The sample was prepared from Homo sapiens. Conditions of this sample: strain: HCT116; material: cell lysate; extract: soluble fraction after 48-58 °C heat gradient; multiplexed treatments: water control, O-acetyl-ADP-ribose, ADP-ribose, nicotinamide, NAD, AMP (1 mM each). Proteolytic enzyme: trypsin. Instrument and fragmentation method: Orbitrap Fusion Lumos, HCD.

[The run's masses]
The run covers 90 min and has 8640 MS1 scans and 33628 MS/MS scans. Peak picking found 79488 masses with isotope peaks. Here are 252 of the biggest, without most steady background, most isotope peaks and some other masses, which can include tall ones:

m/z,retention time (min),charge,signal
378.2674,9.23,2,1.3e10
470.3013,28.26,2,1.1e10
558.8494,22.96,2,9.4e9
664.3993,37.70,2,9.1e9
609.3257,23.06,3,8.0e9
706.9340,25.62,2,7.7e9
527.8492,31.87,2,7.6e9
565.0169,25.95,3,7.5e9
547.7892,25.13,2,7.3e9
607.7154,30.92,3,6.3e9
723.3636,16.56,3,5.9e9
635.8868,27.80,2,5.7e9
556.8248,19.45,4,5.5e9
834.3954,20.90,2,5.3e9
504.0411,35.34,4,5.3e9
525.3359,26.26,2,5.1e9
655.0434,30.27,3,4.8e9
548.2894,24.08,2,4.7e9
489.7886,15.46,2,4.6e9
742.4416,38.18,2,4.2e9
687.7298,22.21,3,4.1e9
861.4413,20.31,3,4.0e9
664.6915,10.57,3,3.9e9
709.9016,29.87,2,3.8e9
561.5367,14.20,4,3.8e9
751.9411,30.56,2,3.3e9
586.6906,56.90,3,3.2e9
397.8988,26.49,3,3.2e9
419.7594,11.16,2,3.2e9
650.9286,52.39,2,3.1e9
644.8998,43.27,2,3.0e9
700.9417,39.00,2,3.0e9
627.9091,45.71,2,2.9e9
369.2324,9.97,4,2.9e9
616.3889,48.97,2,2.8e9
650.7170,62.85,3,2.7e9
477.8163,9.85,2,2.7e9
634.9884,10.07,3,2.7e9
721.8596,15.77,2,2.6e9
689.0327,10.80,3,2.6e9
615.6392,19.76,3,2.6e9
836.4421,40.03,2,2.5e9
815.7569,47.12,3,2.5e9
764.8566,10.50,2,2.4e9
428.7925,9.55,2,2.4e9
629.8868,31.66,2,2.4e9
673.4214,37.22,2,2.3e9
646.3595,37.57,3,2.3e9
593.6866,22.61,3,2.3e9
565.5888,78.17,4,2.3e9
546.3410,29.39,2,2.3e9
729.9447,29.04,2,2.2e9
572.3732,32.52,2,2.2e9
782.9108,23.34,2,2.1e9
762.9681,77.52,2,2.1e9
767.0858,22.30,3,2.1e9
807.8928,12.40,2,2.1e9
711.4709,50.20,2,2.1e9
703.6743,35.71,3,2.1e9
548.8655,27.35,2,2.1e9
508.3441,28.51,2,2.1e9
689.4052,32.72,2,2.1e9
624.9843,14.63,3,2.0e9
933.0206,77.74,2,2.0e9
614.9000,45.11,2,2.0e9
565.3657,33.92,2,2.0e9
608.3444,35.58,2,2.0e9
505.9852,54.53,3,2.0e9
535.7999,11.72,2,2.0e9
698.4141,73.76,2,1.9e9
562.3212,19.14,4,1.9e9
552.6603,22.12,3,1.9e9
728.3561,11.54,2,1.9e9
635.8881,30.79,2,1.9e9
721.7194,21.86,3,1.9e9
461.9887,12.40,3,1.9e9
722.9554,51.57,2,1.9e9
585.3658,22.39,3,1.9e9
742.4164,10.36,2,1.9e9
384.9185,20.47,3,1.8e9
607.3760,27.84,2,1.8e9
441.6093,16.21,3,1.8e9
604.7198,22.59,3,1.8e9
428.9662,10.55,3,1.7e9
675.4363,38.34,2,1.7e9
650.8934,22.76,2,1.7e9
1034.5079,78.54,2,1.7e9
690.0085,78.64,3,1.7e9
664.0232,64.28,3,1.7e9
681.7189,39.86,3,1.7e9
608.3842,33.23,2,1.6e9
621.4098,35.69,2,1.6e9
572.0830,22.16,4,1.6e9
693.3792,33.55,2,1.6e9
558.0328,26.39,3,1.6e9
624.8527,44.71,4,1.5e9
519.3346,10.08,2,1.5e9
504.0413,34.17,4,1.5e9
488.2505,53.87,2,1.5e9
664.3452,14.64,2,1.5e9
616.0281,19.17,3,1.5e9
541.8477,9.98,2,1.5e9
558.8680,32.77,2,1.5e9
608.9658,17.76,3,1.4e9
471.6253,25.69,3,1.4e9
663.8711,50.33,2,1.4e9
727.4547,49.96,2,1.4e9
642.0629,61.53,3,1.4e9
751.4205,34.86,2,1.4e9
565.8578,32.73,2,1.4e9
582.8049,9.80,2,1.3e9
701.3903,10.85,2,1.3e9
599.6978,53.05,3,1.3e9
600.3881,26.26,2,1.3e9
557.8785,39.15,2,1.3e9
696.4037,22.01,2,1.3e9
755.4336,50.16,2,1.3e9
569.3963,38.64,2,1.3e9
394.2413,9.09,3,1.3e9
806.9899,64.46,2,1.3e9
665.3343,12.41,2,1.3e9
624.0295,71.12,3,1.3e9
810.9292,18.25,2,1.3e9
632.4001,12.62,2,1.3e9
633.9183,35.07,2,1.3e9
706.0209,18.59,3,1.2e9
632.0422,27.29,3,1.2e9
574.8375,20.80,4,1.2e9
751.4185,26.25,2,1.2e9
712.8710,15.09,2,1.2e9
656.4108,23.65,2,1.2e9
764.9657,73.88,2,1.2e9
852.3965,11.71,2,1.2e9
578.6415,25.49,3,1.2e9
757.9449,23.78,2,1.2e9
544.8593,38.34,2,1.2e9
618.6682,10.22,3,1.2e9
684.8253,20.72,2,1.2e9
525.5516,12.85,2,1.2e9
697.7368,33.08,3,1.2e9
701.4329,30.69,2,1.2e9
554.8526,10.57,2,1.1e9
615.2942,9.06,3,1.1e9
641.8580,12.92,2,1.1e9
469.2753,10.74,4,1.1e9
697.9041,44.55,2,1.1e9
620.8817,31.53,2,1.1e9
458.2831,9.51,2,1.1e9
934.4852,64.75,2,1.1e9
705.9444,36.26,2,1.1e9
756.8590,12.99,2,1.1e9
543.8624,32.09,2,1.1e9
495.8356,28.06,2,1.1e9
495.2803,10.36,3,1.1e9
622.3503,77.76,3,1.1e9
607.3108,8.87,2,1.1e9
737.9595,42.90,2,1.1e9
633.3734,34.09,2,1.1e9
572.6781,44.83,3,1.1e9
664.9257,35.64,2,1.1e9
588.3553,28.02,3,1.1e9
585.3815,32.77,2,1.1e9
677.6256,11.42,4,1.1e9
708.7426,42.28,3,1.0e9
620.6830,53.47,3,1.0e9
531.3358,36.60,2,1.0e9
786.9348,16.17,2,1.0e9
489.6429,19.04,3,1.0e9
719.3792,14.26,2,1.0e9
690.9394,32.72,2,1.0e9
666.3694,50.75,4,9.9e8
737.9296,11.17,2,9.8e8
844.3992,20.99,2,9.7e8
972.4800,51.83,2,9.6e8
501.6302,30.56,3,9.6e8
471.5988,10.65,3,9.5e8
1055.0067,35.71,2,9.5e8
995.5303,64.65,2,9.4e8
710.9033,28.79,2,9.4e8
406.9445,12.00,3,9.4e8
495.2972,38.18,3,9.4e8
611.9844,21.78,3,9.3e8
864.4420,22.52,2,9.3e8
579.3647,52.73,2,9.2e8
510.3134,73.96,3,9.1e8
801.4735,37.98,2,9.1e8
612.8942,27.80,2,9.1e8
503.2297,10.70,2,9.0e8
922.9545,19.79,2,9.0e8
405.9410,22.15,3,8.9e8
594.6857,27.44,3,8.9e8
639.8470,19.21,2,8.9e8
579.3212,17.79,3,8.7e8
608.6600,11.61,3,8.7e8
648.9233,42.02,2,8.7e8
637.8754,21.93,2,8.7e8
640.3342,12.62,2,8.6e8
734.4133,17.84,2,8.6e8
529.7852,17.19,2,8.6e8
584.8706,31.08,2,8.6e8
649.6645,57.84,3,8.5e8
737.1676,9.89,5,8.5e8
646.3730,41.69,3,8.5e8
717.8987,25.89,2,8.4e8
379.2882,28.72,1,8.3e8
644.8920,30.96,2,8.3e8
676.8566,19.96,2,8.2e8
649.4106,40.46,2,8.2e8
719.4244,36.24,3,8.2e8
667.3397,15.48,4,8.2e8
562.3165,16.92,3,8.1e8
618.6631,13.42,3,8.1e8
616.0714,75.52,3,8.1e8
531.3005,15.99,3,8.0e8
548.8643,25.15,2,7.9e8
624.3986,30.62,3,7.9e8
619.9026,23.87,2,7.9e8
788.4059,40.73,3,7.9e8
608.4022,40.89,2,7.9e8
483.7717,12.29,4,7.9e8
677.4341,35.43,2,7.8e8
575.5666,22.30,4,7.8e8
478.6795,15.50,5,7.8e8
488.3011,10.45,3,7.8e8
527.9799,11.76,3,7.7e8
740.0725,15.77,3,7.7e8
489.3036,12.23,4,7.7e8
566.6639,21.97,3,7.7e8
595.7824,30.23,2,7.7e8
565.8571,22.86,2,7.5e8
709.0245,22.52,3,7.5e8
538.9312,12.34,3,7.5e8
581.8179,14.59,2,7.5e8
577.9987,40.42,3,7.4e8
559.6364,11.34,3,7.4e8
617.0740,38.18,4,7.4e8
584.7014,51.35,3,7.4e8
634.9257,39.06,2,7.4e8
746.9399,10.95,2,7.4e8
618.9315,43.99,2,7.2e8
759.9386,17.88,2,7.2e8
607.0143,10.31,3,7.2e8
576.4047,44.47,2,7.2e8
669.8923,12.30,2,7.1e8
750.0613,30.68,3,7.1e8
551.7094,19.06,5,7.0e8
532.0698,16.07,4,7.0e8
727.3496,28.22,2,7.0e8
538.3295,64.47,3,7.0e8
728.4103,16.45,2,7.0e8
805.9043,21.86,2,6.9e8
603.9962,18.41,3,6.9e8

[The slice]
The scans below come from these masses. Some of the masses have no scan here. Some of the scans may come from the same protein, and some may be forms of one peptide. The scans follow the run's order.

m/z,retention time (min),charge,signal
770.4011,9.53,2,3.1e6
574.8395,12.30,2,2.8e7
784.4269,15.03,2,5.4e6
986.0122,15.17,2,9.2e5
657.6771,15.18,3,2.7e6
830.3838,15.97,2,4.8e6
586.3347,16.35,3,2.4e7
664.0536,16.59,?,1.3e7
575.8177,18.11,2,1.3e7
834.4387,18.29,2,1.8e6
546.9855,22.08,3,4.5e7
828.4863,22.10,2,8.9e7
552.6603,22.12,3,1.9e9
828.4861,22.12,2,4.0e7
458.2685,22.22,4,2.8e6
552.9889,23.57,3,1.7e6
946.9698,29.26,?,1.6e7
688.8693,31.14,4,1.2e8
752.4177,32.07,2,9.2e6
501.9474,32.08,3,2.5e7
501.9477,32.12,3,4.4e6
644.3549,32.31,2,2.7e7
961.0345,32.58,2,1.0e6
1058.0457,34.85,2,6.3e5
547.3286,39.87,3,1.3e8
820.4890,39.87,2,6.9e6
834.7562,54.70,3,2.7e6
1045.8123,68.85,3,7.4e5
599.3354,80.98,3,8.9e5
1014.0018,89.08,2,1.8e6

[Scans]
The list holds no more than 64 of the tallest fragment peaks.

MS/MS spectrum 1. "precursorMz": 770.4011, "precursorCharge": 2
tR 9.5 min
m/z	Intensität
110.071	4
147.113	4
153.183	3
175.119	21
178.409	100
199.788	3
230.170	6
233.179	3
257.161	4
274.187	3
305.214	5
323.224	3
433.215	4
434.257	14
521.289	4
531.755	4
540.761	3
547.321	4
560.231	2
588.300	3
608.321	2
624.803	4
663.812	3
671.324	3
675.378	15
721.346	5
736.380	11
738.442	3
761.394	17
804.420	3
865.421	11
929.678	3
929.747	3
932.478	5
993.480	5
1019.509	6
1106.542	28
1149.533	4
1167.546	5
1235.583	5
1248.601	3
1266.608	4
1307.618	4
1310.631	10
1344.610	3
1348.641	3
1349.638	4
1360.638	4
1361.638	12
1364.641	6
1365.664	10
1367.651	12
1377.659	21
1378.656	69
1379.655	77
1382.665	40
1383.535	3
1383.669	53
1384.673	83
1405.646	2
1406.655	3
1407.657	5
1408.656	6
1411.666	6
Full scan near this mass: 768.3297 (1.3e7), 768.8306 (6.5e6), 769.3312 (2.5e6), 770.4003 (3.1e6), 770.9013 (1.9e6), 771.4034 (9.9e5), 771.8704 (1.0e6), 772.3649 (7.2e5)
First choice: [+304.2071]-ESSQEQSSVVR
Reliability: almost certain
Runners-up: n/a
Source protein: Kallikrein-6 (KLK6, Q92876)
Peak annotations:
  175.119 y1
  274.187 y2
  547.321 y5
  675.378 y6
  804.420 y7
  932.478 y8
  1019.509 y9
  1106.542 y10
  434.257 b1
  521.289 b2
  608.321 b3
  736.380 b4
  865.421 b5
  993.480 b6
  1167.546 b8
  1266.608 b9
  257.161 y2-NH3
  1149.533 b8-H2O
  1248.601 b9-H2O
  761.394 precursor-H2O++
  305.214 cleaved tag

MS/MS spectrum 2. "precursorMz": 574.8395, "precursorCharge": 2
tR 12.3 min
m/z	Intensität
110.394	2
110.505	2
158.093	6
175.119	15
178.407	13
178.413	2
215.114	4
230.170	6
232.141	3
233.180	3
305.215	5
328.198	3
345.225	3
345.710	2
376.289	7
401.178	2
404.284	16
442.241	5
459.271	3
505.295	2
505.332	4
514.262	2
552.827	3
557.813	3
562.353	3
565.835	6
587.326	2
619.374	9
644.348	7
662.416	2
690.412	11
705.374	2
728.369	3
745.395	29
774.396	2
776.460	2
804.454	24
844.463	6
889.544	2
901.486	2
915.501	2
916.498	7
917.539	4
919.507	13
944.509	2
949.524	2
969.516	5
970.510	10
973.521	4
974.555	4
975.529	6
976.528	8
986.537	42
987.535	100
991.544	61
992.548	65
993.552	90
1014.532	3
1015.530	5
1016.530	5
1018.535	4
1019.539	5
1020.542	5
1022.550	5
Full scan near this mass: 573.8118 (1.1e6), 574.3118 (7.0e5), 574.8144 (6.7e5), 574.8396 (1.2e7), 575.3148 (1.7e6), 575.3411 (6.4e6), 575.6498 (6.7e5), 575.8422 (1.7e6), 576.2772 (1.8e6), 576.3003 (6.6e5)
First choice: [+304.2071]-VTGGANLGR
Reliability: almost certain
Runners-up: n/a
Source protein: Small ribosomal subunit protein eS4, X isoform (RPS4X, P62701)
Peak annotations:
  175.119 y1
  232.141 y2
  345.225 y3
  459.271 y4
  587.326 y6
  644.348 y7
  745.395 y8
  404.284 b1
  505.332 b2
  562.353 b3
  619.374 b4
  690.412 b5
  804.454 b6
  917.539 b7
  974.555 b8
  158.093 y1-NH3
  215.114 y2-NH3
  328.198 y3-NH3
  442.241 y4-NH3
  728.369 y8-NH3
  376.289 a1
  662.416 a5
  776.460 a6
  889.544 a7
  565.835 precursor-H2O++
  305.215 cleaved tag

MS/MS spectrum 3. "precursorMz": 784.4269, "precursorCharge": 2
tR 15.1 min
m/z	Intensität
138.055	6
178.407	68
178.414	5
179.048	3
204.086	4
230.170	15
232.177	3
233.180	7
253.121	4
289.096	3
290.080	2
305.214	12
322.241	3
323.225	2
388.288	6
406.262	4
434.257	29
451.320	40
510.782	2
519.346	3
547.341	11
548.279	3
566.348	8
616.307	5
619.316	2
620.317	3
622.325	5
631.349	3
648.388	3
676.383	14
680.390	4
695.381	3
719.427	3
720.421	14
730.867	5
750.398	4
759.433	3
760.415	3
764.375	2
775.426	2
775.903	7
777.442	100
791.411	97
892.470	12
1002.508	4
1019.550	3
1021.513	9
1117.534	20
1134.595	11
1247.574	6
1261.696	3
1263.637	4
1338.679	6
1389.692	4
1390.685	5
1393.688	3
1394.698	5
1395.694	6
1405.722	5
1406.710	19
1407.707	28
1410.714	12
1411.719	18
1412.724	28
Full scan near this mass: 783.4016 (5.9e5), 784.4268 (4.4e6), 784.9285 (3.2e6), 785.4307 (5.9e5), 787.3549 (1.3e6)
First choice: [+304.2071]-EIEDPNDK[+304.2071]
Reliability: almost certain
Runners-up: n/a
Source protein: Calmegin (CLGN, O14967)
Peak annotations:
  451.320 y1
  566.348 y2
  680.390 y3
  777.442 y4
  892.470 y5
  1021.513 y6
  1134.595 y7
  434.257 b1
  547.341 b2
  676.383 b3
  791.411 b4
  1002.508 b6
  1117.534 b7
  759.433 y4-H2O
  760.415 y4-NH3
  406.262 a1
  519.346 a2
  648.388 a3
  775.426 precursor-H2O++
  305.214 cleaved tag

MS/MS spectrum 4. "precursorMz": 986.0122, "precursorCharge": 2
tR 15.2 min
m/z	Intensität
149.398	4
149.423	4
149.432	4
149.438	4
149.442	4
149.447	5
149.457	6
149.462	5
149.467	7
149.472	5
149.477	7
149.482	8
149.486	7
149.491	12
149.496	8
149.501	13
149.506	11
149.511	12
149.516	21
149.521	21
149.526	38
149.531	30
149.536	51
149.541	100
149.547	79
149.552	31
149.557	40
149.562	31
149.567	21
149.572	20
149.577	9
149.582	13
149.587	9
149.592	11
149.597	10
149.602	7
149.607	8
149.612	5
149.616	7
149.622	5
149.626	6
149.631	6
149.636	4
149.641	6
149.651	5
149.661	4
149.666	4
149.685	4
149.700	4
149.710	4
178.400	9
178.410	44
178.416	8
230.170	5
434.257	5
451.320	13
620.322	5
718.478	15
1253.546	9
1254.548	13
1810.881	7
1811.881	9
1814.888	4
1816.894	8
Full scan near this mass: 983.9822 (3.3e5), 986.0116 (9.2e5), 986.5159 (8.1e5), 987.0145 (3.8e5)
First choice: [+304.2071]-EADESTGSGDGPIK[+304.2071]
Reliability: highly likely
Runners-up: n/a
Source protein: Calmegin (CLGN, O14967)
Peak annotations:
  451.320 y1
  718.478 y4
  434.257 b1
  620.322 b3
  1253.546 b10
  1254.548 b10 13C

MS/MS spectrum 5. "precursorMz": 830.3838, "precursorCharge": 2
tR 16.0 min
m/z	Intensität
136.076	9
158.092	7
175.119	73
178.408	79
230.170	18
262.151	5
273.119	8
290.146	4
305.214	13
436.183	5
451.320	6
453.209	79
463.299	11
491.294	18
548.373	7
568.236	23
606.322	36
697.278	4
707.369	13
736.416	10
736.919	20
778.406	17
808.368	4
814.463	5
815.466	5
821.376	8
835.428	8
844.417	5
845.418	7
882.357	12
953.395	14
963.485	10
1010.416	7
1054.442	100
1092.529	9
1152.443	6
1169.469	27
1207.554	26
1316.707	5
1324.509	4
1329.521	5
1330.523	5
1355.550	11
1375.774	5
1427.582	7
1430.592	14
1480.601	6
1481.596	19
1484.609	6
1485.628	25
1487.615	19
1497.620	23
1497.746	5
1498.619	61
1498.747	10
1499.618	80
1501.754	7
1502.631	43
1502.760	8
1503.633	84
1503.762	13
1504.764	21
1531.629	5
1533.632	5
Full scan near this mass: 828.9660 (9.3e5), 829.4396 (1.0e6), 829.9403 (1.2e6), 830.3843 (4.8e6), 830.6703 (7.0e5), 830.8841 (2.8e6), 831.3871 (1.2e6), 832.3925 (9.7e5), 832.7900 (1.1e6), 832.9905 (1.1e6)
First choice: [+304.2071]-WDTAGQEDYDR
Reliability: almost certain
Runners-up: n/a
Source protein: Transforming protein RhoA (RHOA, P61586) (or a close relative)
Peak annotations:
  175.119 y1
  290.146 y2
  453.209 y3
  568.236 y4
  697.278 y5
  882.357 y7
  953.395 y8
  1054.442 y9
  1169.469 y10
  491.294 b1
  606.322 b2
  707.369 b3
  778.406 b4
  835.428 b5
  963.485 b6
  1092.529 b7
  1207.554 b8
  158.092 y1-NH3
  273.119 y2-NH3
  436.183 y3-NH3
  1152.443 y10-NH3
  463.299 a1
  821.376 precursor-H2O++
  136.076 imm Y
  305.214 cleaved tag

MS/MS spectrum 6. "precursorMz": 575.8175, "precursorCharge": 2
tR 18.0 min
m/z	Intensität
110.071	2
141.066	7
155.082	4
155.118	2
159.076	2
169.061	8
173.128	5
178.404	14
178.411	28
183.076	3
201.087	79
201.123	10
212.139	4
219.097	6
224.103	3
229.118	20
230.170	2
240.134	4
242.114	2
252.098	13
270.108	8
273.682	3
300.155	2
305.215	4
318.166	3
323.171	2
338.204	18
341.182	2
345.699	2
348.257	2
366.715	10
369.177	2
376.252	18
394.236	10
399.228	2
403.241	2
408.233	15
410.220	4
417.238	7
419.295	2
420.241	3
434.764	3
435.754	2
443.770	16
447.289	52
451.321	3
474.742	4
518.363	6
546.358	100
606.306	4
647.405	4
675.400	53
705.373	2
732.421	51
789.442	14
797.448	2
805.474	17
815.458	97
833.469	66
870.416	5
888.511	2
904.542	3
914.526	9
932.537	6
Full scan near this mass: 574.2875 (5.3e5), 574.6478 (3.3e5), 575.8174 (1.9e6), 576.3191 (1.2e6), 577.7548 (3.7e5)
First choice: [+304.2071]-AAVEGTVEA
Reliability: almost certain
Runners-up: n/a
Source protein: Nuclear autoantigenic sperm protein (NASP, P49321)
Peak annotations:
  219.097 y2
  318.166 y3
  376.252 b1
  447.289 b2
  546.358 b3
  675.400 b4
  732.421 b5
  833.469 b6
  932.537 b7
  201.087 y2-H2O
  300.155 y3-H2O
  815.458 b6-H2O
  914.526 b7-H2O
  348.257 a1
  419.295 a2
  518.363 a3
  647.405 a4
  805.474 a6
  904.542 a7
  141.066 int(GT-H2O)
  159.076 int(GT)
  173.128 int(TV-CO)
  201.123 int(TV)
  229.118 int(VE)
  305.215 cleaved tag

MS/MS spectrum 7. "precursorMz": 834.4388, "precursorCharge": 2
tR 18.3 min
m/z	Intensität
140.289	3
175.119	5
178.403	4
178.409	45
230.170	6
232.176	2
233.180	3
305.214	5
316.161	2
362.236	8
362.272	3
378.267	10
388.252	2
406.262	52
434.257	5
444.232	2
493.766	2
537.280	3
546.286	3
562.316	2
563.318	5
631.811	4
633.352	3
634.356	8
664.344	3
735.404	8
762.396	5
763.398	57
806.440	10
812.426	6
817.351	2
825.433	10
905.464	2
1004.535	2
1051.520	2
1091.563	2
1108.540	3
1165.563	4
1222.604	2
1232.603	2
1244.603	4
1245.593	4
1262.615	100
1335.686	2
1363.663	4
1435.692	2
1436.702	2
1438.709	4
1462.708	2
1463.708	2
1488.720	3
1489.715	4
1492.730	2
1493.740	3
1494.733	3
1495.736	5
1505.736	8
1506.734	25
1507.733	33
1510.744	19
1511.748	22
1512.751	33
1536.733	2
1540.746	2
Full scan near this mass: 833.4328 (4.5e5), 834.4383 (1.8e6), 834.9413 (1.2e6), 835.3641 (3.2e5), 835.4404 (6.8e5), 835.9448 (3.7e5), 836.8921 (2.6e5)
First choice: [+304.2071]-TPGGGGSSVSMIASR
Reliability: almost certain
Runners-up: n/a
Source protein: Nuclear autoantigenic sperm protein (NASP, P49321)
Peak annotations:
  175.119 y1
  664.344 y6
  1051.520 y11
  1108.540 y12
  1165.563 y13
  1262.615 y14
  631.811 y14++
  406.262 b1
  905.464 b8
  1004.535 b9
  1091.563 b10
  1222.604 b11
  1335.686 b12
  316.161 y3-NH3
  1244.603 y14-H2O
  1245.593 y14-NH3
  378.267 a1
  825.433 precursor-H2O++
  305.214 cleaved tag

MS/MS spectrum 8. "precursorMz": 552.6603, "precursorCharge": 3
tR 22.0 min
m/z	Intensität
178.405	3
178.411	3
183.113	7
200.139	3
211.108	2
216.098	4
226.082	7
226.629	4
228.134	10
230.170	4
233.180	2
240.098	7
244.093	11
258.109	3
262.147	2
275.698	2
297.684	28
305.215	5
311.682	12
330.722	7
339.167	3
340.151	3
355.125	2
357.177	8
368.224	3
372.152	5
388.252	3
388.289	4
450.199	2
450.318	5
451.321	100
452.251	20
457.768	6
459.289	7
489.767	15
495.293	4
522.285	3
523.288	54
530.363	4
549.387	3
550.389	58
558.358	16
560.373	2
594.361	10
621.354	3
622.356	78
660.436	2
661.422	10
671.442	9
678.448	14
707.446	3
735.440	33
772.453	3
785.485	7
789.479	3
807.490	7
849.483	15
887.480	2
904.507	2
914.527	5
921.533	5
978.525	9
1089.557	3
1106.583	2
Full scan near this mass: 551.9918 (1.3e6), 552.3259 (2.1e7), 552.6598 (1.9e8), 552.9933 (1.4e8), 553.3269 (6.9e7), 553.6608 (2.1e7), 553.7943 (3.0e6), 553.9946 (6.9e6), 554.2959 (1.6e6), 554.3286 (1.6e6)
First choice: [+304.2071]-M[+15.9949]AVLNEQVK[+304.2071]
Reliability: almost certain
Runners-up: n/a
Source protein: Nuclear autoantigenic sperm protein (NASP, P49321)
Peak annotations:
  451.321 y1
  550.389 y2
  275.698 y2++
  678.448 y3
  807.490 y4
  921.533 y5
  452.251 b1
  523.288 b2
  622.356 b3
  735.440 b4
  849.483 b5
  978.525 b6
  1106.583 b7
  660.436 y3-H2O
  661.422 y3-NH3
  789.479 y4-H2O
  904.507 y5-NH3
  459.289 b2-CH4SO
  558.358 b3-CH4SO
  671.442 b4-CH4SO
  785.485 b5-CH4SO
  914.527 b6-CH4SO
  1089.557 b7-NH3
  495.293 a2
  594.361 a3
  707.446 a4
  200.139 int(LN-CO)
  216.098 int(NE-CO)
  226.082 int(NE-H2O)
  228.134 int(LN)
  240.098 int(EQ-H2O)
  244.093 int(NE)
  258.109 int(EQ)
  339.167 int(LNE-H2O)
  357.177 int(LNE)
  372.152 int(NEQ)
  305.215 cleaved tag

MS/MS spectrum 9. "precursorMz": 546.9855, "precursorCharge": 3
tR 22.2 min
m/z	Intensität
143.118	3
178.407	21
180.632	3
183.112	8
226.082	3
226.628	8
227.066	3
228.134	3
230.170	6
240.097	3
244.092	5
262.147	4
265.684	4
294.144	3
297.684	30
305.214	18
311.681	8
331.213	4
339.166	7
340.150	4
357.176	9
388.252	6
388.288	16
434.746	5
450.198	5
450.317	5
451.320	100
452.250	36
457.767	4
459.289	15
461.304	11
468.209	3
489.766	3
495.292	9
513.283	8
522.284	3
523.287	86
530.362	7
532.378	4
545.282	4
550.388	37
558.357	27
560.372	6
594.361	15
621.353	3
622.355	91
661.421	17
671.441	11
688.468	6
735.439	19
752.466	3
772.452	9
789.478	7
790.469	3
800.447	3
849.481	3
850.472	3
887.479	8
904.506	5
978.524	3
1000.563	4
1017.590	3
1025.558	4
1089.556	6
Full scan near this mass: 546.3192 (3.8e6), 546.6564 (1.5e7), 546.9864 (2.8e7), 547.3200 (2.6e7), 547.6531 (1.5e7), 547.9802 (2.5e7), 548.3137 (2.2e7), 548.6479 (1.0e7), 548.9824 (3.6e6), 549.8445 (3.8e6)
Relative to scan 8, the neutral mass is about 17.02 Da lighter. The peaks in common include that scan's b1, b2, b3, b4, b5, b6, y1 and y2. Shifted by that mass: scan 8's b7 to 1089.556, y3 to 661.421, y4 to 790.469, y5 to 904.506.
First choice: [+304.2071]-M[+15.9949]AVLNEQ[-17.0265]VK[+304.2071]
Reliability: highly likely
Runners-up: n/a
Source protein: Nuclear autoantigenic sperm protein (NASP, P49321)
Peak annotations:
  451.320 y1
  550.388 y2
  661.421 y3
  331.213 y3++
  790.469 y4
  904.506 y5
  1017.590 y6
  452.250 b1
  523.287 b2
  622.355 b3
  735.439 b4
  849.481 b5
  978.524 b6
  1089.556 b7
  532.378 y2-H2O
  772.452 y4-H2O
  887.479 y5-NH3
  1000.563 y6-NH3
  459.289 b2-CH4SO
  558.357 b3-CH4SO
  671.441 b4-CH4SO
  1025.558 b7-CH4SO
  495.292 a2
  226.082 int(NE-H2O)
  228.134 int(LN)
  244.092 int(NE)
  339.166 int(LNE-H2O)
  340.150 int(EQ[-17.0265]V)
  357.176 int(LNE)
  468.209 int(LNEQ[-17.0265])
  305.214 cleaved tag

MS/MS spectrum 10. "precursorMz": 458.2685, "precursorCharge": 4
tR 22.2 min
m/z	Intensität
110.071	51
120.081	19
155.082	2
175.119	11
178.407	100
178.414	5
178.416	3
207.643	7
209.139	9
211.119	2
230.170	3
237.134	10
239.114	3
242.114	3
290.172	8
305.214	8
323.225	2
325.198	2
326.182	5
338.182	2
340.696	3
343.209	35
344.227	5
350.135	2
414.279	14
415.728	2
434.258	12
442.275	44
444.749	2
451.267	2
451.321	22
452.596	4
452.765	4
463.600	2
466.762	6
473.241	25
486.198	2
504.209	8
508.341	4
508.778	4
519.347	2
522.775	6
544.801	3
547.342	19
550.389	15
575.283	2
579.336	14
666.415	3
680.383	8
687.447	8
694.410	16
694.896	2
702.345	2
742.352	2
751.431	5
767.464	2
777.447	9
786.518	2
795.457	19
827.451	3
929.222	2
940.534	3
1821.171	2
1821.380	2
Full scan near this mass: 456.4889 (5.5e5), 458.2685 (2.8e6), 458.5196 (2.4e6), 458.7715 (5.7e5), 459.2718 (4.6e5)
First choice: [+304.2071]-HPGSFDVVHVK[+304.2071]
Reliability: almost certain
Runners-up: n/a
Source protein: Small ribosomal subunit protein eS4, X isoform (RPS4X, P62701) (or a close relative)
Peak annotations:
  451.321 y1
  550.389 y2
  687.447 y3
  344.227 y3++
  786.518 y4
  694.896 y10++
  463.600 y10+++
  442.275 b1
  415.728 b5++
  473.241 b6++
  522.775 b7++
  414.279 a1
  242.114 int(PGS)
  350.135 int(SFD)
  504.209 int(PGSFD)
  110.071 imm H
  120.081 imm F
  305.214 cleaved tag

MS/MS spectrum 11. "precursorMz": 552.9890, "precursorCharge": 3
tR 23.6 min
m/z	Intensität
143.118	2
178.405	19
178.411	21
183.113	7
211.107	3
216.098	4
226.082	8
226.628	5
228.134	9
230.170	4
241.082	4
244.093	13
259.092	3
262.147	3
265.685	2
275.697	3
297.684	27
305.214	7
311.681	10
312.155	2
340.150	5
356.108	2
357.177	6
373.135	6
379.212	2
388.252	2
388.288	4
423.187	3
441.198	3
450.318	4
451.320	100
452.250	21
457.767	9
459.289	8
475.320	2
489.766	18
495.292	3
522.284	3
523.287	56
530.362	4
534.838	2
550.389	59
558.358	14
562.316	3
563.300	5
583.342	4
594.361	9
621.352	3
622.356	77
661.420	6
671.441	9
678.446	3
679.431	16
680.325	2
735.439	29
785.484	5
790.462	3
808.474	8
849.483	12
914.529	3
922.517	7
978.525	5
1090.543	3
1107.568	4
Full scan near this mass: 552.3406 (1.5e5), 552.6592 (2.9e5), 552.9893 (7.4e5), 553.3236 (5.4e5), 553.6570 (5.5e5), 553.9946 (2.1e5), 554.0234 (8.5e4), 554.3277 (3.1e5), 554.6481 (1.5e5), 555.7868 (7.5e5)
Compared with scan 8, this peptide measures about 0.99 Da heavier. The peaks in common include scan 8's b2, b3, b4, b5, b6, y1, y2 and y2++. Shifted by that mass: scan 8's b7 to 1107.568, y3 to 679.431, y4 to 808.474, y5 to 922.517.
First choice: [+304.2071]-M[+15.9949]AVLNEQ[+0.9840]VK[+304.2071]
Reliability: almost certain
Runners-up: n/a
Source protein: Nuclear autoantigenic sperm protein (NASP, P49321)
Peak annotations:
  451.320 y1
  550.389 y2
  275.697 y2++
  679.431 y3
  808.474 y4
  922.517 y5
  452.250 b1
  523.287 b2
  622.356 b3
  735.439 b4
  849.483 b5
  978.525 b6
  1107.568 b7
  661.420 y3-H2O
  790.462 y4-H2O
  459.289 b2-CH4SO
  558.358 b3-CH4SO
  671.441 b4-CH4SO
  785.484 b5-CH4SO
  914.529 b6-CH4SO
  1090.543 b7-NH3
  495.292 a2
  594.361 a3
  216.098 int(NE-CO)
  226.082 int(NE-H2O)
  228.134 int(LN)
  241.082 int(EQ[+0.9840]-H2O)
  244.093 int(NE)
  259.092 int(EQ[+0.9840])
  357.177 int(LNE)
  373.135 int(NEQ[+0.9840])
  305.214 cleaved tag

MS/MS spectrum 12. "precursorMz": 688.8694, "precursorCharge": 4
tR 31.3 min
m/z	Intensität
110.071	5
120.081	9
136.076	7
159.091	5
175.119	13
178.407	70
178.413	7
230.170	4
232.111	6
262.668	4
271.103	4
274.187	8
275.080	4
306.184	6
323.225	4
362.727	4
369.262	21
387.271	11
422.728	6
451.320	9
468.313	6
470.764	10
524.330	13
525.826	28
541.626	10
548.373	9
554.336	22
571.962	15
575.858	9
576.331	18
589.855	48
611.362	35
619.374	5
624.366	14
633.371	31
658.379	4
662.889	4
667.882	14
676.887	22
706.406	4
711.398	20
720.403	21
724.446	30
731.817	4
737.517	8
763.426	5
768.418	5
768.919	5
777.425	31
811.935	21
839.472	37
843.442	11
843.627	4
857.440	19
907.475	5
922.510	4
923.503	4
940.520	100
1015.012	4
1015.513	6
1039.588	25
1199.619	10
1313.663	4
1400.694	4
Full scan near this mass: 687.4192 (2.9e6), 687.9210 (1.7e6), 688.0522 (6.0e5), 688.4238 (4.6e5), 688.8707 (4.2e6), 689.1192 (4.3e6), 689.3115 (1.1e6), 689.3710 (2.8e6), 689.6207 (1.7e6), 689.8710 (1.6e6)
First choice: [+304.2071]-K[+304.2071]PTDGASSSNC[+57.0215]VTDISHLVR
Reliability: almost certain
Runners-up: n/a
Source protein: Nuclear autoantigenic sperm protein (NASP, P49321)
Peak annotations:
  175.119 y1
  274.187 y2
  387.271 y3
  524.330 y4
  262.668 y4++
  611.362 y5
  306.184 y5++
  724.446 y6
  362.727 y6++
  839.472 y7
  940.520 y8
  470.764 y8++
  1039.588 y9
  1199.619 y10
  1313.663 y11
  1400.694 y12
  737.517 b1
  369.262 b1++
  468.313 b3++
  525.826 b4++
  554.336 b5++
  589.855 b6++
  633.371 b7++
  676.887 b8++
  720.403 b9++
  777.425 b10++
  857.440 b11++
  1015.012 b14++
  922.510 y8-H2O
  923.503 y8-NH3
  624.366 b7-H2O++
  667.882 b8-H2O++
  711.398 b9-H2O++
  768.418 b10-H2O++
  275.080 int(NC[+57.0215])
  110.071 imm H
  768.919 b10-H2O++ 13C
  1015.513 b14++ 13C

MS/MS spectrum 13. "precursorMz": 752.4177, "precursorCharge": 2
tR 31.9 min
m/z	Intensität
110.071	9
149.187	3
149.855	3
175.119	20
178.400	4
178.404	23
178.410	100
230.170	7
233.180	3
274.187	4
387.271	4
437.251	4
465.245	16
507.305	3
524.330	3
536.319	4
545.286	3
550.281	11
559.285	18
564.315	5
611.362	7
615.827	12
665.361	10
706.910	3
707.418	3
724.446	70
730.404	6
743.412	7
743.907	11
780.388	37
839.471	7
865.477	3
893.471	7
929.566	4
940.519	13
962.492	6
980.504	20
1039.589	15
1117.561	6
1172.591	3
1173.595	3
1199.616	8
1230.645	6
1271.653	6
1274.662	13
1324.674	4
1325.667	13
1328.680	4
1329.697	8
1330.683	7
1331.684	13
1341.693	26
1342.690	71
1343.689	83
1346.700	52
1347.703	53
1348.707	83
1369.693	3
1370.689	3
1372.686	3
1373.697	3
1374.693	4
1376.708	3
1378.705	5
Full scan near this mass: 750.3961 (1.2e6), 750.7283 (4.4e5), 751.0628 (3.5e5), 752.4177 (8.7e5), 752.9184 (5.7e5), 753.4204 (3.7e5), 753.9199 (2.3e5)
Against scan 12, this peptide measures about 1248.63 Da lighter. Shared peaks include scan 12's y2, y3, y4, y5, y6, y7, y8 and y9.
First choice: [+304.2071]-C[+57.0215]VTDISHLVR
Reliability: almost certain
Runners-up: n/a
Source protein: Nuclear autoantigenic sperm protein (NASP, P49321)
Peak annotations:
  175.119 y1
  274.187 y2
  387.271 y3
  524.330 y4
  611.362 y5
  724.446 y6
  839.471 y7
  940.519 y8
  1039.589 y9
  465.245 b1
  564.315 b2
  665.361 b3
  780.388 b4
  893.471 b5
  980.504 b6
  1117.561 b7
  559.285 b7++
  1230.645 b8
  615.827 b8++
  507.305 y4-NH3
  707.418 y6-NH3
  962.492 b6-H2O
  550.281 b7-H2O++
  437.251 a1
  536.319 a2
  865.477 a5
  743.412 precursor-H2O++
  743.907 precursor-NH3++
  110.071 imm H

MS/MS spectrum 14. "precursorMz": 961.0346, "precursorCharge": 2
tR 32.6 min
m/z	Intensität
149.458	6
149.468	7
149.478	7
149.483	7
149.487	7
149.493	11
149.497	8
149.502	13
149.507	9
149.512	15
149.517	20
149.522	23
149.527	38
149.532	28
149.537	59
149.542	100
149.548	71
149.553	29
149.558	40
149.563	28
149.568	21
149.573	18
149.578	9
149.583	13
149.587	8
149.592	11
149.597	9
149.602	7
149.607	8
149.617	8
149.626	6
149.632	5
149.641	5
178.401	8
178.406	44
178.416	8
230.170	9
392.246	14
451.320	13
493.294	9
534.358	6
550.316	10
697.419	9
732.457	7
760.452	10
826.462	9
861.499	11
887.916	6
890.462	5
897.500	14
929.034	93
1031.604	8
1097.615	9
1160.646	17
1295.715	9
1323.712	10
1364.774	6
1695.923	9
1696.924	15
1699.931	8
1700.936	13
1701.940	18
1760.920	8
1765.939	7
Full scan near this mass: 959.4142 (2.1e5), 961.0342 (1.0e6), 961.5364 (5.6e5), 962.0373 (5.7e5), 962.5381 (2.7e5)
First choice: [+304.2071]-STGPITVAEYM[+15.9949]K[+304.2071]
Reliability: highly likely
Runners-up: n/a
Source protein: Protein arginine methyltransferase NDUFAF7, mitochondrial (NDUFAF7, Q7L592)
Peak annotations:
  451.320 y1
  890.462 y4
  392.246 b1
  493.294 b2
  550.316 b3
  760.452 b5
  861.499 b6
  1031.604 b8
  1160.646 b9
  1323.712 b10
  534.358 y2-CH4SO
  697.419 y3-CH4SO
  826.462 y4-CH4SO
  897.500 y5-CH4SO
  1097.615 y7-CH4SO
  1364.774 y10-CH4SO
  732.457 a5
  1295.715 a10
  929.034 precursor-CH4SO++

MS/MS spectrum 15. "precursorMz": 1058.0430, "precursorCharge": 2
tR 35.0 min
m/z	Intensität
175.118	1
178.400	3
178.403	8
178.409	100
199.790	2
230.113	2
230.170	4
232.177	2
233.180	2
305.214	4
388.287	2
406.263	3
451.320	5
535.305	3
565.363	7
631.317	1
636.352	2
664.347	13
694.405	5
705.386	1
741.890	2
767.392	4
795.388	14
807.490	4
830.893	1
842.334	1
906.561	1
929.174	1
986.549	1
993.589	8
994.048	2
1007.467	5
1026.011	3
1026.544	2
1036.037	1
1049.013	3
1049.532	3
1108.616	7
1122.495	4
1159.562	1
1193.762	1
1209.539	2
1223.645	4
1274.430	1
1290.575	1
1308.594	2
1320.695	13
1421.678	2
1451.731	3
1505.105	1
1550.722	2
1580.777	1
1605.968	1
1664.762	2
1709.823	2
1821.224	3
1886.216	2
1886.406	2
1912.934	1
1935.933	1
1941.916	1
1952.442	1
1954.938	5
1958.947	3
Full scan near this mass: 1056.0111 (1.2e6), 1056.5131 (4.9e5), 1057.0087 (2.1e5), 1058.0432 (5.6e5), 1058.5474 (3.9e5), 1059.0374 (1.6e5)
First choice: [+304.2071]-TEEMPN[+0.9840]DSVLENK[+304.2071]
Reliability: almost certain
Runners-up: n/a
Source protein: Nuclear autoantigenic sperm protein (NASP, P49321)
Peak annotations:
  451.320 y1
  565.363 y2
  694.405 y3
  807.490 y4
  906.561 y5
  993.589 y6
  1108.616 y7
  1223.645 y8
  1320.695 y9
  1451.731 y10
  1580.777 y11
  1709.823 y12
  406.263 b1
  535.305 b2
  664.347 b3
  795.388 b4
  1007.467 b6
  1122.495 b7
  1308.594 b9
  1421.678 b10
  1550.722 b11
  1664.762 b12
  1290.575 b9-H2O
  636.352 a3
  767.392 a4
  1049.532 precursor-NH3++
  305.214 cleaved tag

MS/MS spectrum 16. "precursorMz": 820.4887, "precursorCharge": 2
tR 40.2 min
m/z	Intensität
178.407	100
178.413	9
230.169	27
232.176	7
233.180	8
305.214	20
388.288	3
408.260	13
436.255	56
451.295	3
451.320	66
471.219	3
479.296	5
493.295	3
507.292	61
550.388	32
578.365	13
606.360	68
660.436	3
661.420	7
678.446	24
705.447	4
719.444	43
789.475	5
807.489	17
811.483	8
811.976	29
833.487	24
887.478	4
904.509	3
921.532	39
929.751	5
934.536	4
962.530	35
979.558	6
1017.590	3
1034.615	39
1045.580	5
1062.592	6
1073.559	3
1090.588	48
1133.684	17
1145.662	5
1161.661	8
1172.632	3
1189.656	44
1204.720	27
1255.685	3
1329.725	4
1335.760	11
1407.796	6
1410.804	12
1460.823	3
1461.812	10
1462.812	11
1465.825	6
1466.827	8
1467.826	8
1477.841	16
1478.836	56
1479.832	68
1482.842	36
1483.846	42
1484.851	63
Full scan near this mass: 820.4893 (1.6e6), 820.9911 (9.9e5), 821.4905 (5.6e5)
Compared with scan 8, this peptide measures about 16.00 Da lighter. Recurring here: that scan's y1, y2, y3, y4 and y5. Shifted by that mass: that scan's b1 to 436.255, b2 to 507.292, b3 to 606.360, b4 to 719.444, b5 to 833.487.
First choice: [+304.2071]-MAVLNEQVK[+304.2071]
Reliability: almost certain
Runners-up: n/a
Source protein: Nuclear autoantigenic sperm protein (NASP, P49321)
Peak annotations:
  451.320 y1
  550.388 y2
  678.446 y3
  807.489 y4
  921.532 y5
  1034.615 y6
  1133.684 y7
  1204.720 y8
  436.255 b1
  507.292 b2
  606.360 b3
  719.444 b4
  833.487 b5
  962.530 b6
  1090.588 b7
  1189.656 b8
  660.436 y3-H2O
  661.420 y3-NH3
  789.475 y4-H2O
  904.509 y5-NH3
  1017.590 y6-NH3
  1073.559 b7-NH3
  1172.632 b8-NH3
  408.260 a1
  479.296 a2
  578.365 a3
  934.536 a6
  1062.592 a7
  1161.661 a8
  811.483 precursor-H2O++
  811.976 precursor-NH3++
  471.219 int(NEQV)
  305.214 cleaved tag

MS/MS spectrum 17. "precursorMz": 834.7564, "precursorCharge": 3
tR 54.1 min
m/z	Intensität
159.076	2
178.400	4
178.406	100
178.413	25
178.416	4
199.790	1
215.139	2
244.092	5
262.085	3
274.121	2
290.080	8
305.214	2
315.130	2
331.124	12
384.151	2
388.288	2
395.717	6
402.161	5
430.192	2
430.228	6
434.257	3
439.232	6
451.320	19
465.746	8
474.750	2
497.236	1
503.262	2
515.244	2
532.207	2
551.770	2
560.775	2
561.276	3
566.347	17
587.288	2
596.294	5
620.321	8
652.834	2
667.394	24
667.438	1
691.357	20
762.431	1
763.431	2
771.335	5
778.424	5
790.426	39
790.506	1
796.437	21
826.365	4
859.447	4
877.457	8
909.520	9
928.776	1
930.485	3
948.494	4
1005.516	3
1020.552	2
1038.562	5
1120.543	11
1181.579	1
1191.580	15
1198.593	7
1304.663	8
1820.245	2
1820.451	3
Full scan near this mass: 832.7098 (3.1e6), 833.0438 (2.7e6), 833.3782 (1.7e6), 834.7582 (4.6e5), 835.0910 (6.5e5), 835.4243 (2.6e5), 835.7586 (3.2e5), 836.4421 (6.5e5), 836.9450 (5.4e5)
First choice: [+304.2071]-EGEAVSAGDALC[+57.0215]EIETDK[+304.2071]
Reliability: almost certain
Runners-up: n/a
Source protein: Pyruvate dehydrogenase protein X component, mitochondrial (PDHX, O00330)
Peak annotations:
  451.320 y1
  566.347 y2
  667.394 y3
  796.437 y4
  909.520 y5
  1038.562 y6
  1198.593 y7
  434.257 b1
  620.321 b3
  691.357 b4
  790.426 b5
  877.457 b6
  948.494 b7
  1005.516 b8
  1120.543 b9
  1191.580 b10
  1304.663 b11
  778.424 y4-H2O
  1020.552 y6-H2O
  859.447 b6-H2O
  930.485 b7-H2O
  762.431 a5
  159.076 int(SA)
  244.092 int(AGD)
  262.085 int(C[+57.0215]E-CO)
  274.121 int(LC[+57.0215])
  290.080 int(C[+57.0215]E)
  315.130 int(AGDA)
  331.124 int(SAGD)
  532.207 int(C[+57.0215]EIE)
  305.214 cleaved tag

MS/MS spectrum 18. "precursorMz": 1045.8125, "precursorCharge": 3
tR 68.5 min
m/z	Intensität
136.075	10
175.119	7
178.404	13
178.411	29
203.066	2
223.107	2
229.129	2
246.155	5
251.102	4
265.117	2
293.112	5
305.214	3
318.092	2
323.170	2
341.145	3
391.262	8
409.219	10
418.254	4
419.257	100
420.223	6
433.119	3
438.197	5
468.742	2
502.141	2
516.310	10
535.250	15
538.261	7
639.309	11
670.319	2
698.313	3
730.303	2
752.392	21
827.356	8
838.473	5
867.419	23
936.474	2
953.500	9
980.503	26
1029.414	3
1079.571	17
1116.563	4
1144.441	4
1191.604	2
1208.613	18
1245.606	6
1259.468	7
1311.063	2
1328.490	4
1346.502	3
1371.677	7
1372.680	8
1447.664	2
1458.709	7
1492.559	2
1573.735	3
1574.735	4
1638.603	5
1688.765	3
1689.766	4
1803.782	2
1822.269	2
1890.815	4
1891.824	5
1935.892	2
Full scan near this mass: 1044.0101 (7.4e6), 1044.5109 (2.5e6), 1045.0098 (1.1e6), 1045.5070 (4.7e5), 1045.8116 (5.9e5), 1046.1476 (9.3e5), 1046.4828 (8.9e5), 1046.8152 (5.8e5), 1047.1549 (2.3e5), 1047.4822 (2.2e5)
First choice: [+304.2071]-NPPPQDYESDDDSYEVLDLTEYAR
Reliability: almost certain
Runners-up: n/a
Source protein: FUN14 domain-containing protein 1 (FUNDC1, Q8IVP5)
Peak annotations:
  175.119 y1
  246.155 y2
  409.219 y3
  538.261 y4
  639.309 y5
  752.392 y6
  867.419 y7
  980.503 y8
  1079.571 y9
  1208.613 y10
  1371.677 y11
  1458.709 y12
  1573.735 y13
  1688.765 y14
  1803.782 y15
  1890.815 y16
  419.257 b1
  516.310 b2
  838.473 b5
  953.500 b6
  1116.563 b7
  1245.606 b8
  1447.664 b10
  229.129 y2-NH3
  936.474 b6-NH3
  391.262 a1
  203.066 int(SD)
  223.107 int(SY-CO)
  251.102 int(SY)
  265.117 int(YE-CO)
  293.112 int(YE)
  318.092 int(SDD)
  323.170 int(PPQ)
  341.145 int(PQD)
  420.223 int(PPPQ)
  433.119 int(SDDD)
  438.197 int(PPQD)
  535.250 int(PPPQD)
  698.313 int(PPPQDY)
  730.303 int(PPQDYE)
  136.075 imm Y
  305.214 cleaved tag
  1372.680 y11 13C
  1574.735 y13 13C
  1689.766 y14 13C
  1891.824 y16 13C

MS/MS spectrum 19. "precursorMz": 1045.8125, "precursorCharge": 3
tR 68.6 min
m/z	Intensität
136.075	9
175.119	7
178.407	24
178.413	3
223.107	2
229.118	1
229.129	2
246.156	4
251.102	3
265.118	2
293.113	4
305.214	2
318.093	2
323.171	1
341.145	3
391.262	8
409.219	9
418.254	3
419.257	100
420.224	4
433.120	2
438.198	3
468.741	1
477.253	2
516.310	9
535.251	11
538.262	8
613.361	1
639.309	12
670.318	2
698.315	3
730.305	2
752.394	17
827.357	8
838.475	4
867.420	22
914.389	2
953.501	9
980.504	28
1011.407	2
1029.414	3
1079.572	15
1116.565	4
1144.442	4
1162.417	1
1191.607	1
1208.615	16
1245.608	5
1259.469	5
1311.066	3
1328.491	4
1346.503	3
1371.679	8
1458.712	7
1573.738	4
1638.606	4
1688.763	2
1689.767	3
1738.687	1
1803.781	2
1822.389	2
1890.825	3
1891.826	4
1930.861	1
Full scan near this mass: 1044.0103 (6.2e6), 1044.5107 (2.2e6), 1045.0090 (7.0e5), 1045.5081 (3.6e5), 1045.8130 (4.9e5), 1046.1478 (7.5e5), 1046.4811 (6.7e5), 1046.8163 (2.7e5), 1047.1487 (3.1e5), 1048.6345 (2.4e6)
The same precursor as scan 18 and at about the same time. Shared peaks include that scan's y9, y10, y11, y12, y13, y14, y15 and y16.
First choice: [+304.2071]-NPPPQDYESDDDSYEVLDLTEYAR
Reliability: almost certain
Runners-up: n/a
Source protein: FUN14 domain-containing protein 1 (FUNDC1, Q8IVP5)
Peak annotations:
  175.119 y1
  246.156 y2
  409.219 y3
  538.262 y4
  639.309 y5
  752.394 y6
  867.420 y7
  980.504 y8
  1079.572 y9
  1208.615 y10
  1371.679 y11
  1458.712 y12
  1573.738 y13
  1688.763 y14
  1803.781 y15
  1890.825 y16
  419.257 b1
  516.310 b2
  613.361 b3
  838.475 b5
  953.501 b6
  1116.565 b7
  1245.608 b8
  229.129 y2-NH3
  391.262 a1
  223.107 int(SY-CO)
  229.118 int(EV)
  251.102 int(SY)
  265.118 int(YE-CO)
  293.113 int(YE)
  318.093 int(SDD)
  323.171 int(PPQ)
  341.145 int(PQD)
  420.224 int(PPPQ)
  433.120 int(SDDD)
  438.198 int(PPQD)
  535.251 int(PPPQD)
  698.315 int(PPPQDY)
  730.305 int(PPQDYE)
  136.075 imm Y
  305.214 cleaved tag
  1689.767 y14 13C
  1891.826 y16 13C

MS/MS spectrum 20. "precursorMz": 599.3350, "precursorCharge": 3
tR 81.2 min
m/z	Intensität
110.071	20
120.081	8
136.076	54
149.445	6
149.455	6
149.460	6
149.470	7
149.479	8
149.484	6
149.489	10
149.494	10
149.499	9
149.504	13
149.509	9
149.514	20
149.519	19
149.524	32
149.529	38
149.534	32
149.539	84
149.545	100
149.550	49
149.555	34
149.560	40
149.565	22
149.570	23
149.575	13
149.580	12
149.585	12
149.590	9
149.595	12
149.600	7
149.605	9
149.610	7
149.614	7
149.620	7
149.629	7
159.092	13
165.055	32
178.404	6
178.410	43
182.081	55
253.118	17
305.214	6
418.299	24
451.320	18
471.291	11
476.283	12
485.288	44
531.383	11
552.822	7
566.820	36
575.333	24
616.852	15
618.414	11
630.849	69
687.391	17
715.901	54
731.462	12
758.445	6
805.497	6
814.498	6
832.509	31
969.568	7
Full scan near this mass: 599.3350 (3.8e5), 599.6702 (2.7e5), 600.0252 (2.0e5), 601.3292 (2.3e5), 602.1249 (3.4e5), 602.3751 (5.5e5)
First choice: [+304.2071]-LLAETHYQLGLAY
Reliability: almost certain
Runners-up: n/a
Source protein: Nuclear autoantigenic sperm protein (NASP, P49321)
Peak annotations:
  182.081 y1
  253.118 y2
  418.299 b1
  531.383 b2
  731.462 b4
  832.509 b5
  969.568 b6
  485.288 b6++
  566.820 b7++
  630.849 b8++
  687.391 b9++
  715.901 b10++
  814.498 b5-H2O
  476.283 b6-H2O++
  110.071 imm H
  136.076 imm Y
  305.214 cleaved tag

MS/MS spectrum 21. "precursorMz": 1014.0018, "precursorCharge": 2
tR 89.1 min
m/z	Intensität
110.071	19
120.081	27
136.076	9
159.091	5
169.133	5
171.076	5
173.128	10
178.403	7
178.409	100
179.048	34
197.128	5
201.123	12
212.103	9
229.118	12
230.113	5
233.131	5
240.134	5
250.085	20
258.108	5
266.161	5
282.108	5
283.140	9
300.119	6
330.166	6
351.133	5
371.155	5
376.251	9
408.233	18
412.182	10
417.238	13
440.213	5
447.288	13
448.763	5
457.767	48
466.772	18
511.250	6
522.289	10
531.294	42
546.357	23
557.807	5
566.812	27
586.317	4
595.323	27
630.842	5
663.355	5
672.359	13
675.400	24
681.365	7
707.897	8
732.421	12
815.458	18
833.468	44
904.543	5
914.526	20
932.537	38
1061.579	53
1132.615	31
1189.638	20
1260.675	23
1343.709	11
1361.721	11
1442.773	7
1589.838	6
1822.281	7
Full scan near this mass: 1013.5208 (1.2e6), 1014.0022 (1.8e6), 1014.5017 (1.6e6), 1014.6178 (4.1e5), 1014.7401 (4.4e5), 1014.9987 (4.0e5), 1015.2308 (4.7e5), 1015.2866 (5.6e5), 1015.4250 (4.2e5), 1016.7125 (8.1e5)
Relative to scan 6, the neutral mass is about 876.37 Da heavier. Recurring here: that scan's b1, b2, b3, b4, b5, b6 and b7.
First choice: [+304.2071]-AAVEGTVEAGATVESTAC[+57.0215]
Reliability: almost certain
Runners-up: n/a
Source protein: Nuclear autoantigenic sperm protein (NASP, P49321)
Peak annotations:
  179.048 y1
  250.085 y2
  351.133 y3
  376.251 b1
  447.288 b2
  546.357 b3
  675.400 b4
  732.421 b5
  833.468 b6
  932.537 b7
  1061.579 b8
  1132.615 b9
  1189.638 b10
  1260.675 b11
  1361.721 b12
  1589.838 b14
  815.458 b6-H2O
  914.526 b7-H2O
  1343.709 b12-H2O
  1442.773 b13-H2O
  904.543 a7
  173.128 int(TV-CO)
  201.123 int(TV)
  212.103 int(GAT-H2O)
  229.118 int(VE)
  230.113 int(GAT)
  258.108 int(EAG)
  330.166 int(TVE)

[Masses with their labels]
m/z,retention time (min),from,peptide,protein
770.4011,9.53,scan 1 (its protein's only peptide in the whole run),[+304.2071]-ESSQEQSSVVR,KLK6 (rests on one peptide)
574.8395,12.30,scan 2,[+304.2071]-VTGGANLGR,RPS4X
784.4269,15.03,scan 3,[+304.2071]-EIEDPNDK[+304.2071],CLGN
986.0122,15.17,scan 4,[+304.2071]-EADESTGSGDGPIK[+304.2071],CLGN
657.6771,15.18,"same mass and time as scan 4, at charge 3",[+304.2071]-EADESTGSGDGPIK[+304.2071],CLGN
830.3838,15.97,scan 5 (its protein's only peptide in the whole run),[+304.2071]-WDTAGQEDYDR,RHOA (or a close relative) (rests on one peptide)
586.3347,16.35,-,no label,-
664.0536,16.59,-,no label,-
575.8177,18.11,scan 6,[+304.2071]-AAVEGTVEA,NASP
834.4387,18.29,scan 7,[+304.2071]-TPGGGGSSVSMIASR,NASP
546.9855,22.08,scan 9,[+304.2071]-M[+15.9949]AVLNEQ[-17.0265]VK[+304.2071],NASP
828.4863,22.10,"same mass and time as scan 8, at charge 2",[+304.2071]-M[+15.9949]AVLNEQVK[+304.2071],NASP
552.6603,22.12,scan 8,[+304.2071]-M[+15.9949]AVLNEQVK[+304.2071],NASP
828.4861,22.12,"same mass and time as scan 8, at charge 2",[+304.2071]-M[+15.9949]AVLNEQVK[+304.2071],NASP
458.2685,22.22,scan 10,[+304.2071]-HPGSFDVVHVK[+304.2071],RPS4X (or a close relative)
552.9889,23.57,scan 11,[+304.2071]-M[+15.9949]AVLNEQ[+0.9840]VK[+304.2071],NASP
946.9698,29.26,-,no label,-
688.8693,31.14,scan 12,[+304.2071]-K[+304.2071]PTDGASSSNC[+57.0215]VTDISHLVR,NASP
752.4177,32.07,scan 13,[+304.2071]-C[+57.0215]VTDISHLVR,NASP
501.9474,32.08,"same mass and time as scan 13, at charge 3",[+304.2071]-C[+57.0215]VTDISHLVR,NASP
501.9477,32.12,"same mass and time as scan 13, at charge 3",[+304.2071]-C[+57.0215]VTDISHLVR,NASP
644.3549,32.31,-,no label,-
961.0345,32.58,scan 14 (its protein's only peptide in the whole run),[+304.2071]-STGPITVAEYM[+15.9949]K[+304.2071],NDUFAF7 (rests on one peptide)
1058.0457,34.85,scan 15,[+304.2071]-TEEMPN[+0.9840]DSVLENK[+304.2071],NASP
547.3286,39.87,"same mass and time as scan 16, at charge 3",[+304.2071]-MAVLNEQVK[+304.2071],NASP
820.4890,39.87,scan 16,[+304.2071]-MAVLNEQVK[+304.2071],NASP
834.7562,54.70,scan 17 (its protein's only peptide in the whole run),[+304.2071]-EGEAVSAGDALC[+57.0215]EIETDK[+304.2071],PDHX (rests on one peptide)
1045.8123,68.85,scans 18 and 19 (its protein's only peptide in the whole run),[+304.2071]-NPPPQDYESDDDSYEVLDLTEYAR,FUNDC1 (rests on one peptide)
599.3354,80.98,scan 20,[+304.2071]-LLAETHYQLGLAY,NASP
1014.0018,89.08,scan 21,[+304.2071]-AAVEGTVEAGATVESTAC[+57.0215],NASP

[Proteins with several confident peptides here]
- Scans 2 and 10: 2 peptides of Small ribosomal subunit protein eS4, X isoform (RPS4X, P62701). These scans cover residues 183-191 and 201-211 of its 263 residues. 1 of the peptides could also come from a close relative.
- Scans 3 and 4: 2 peptides of Calmegin (CLGN, O14967). These scans cover residues 266-273 and 587-600 of its 610 residues.
- Scans 6, 7, 8, 9, 11, 12, 13, 15, 16, 20 and 21: 8 peptides of Nuclear autoantigenic sperm protein (NASP, P49321). These scans cover residues 490-502, 582-594, 618-626, 683-717 and 771-788 of its 788 residues.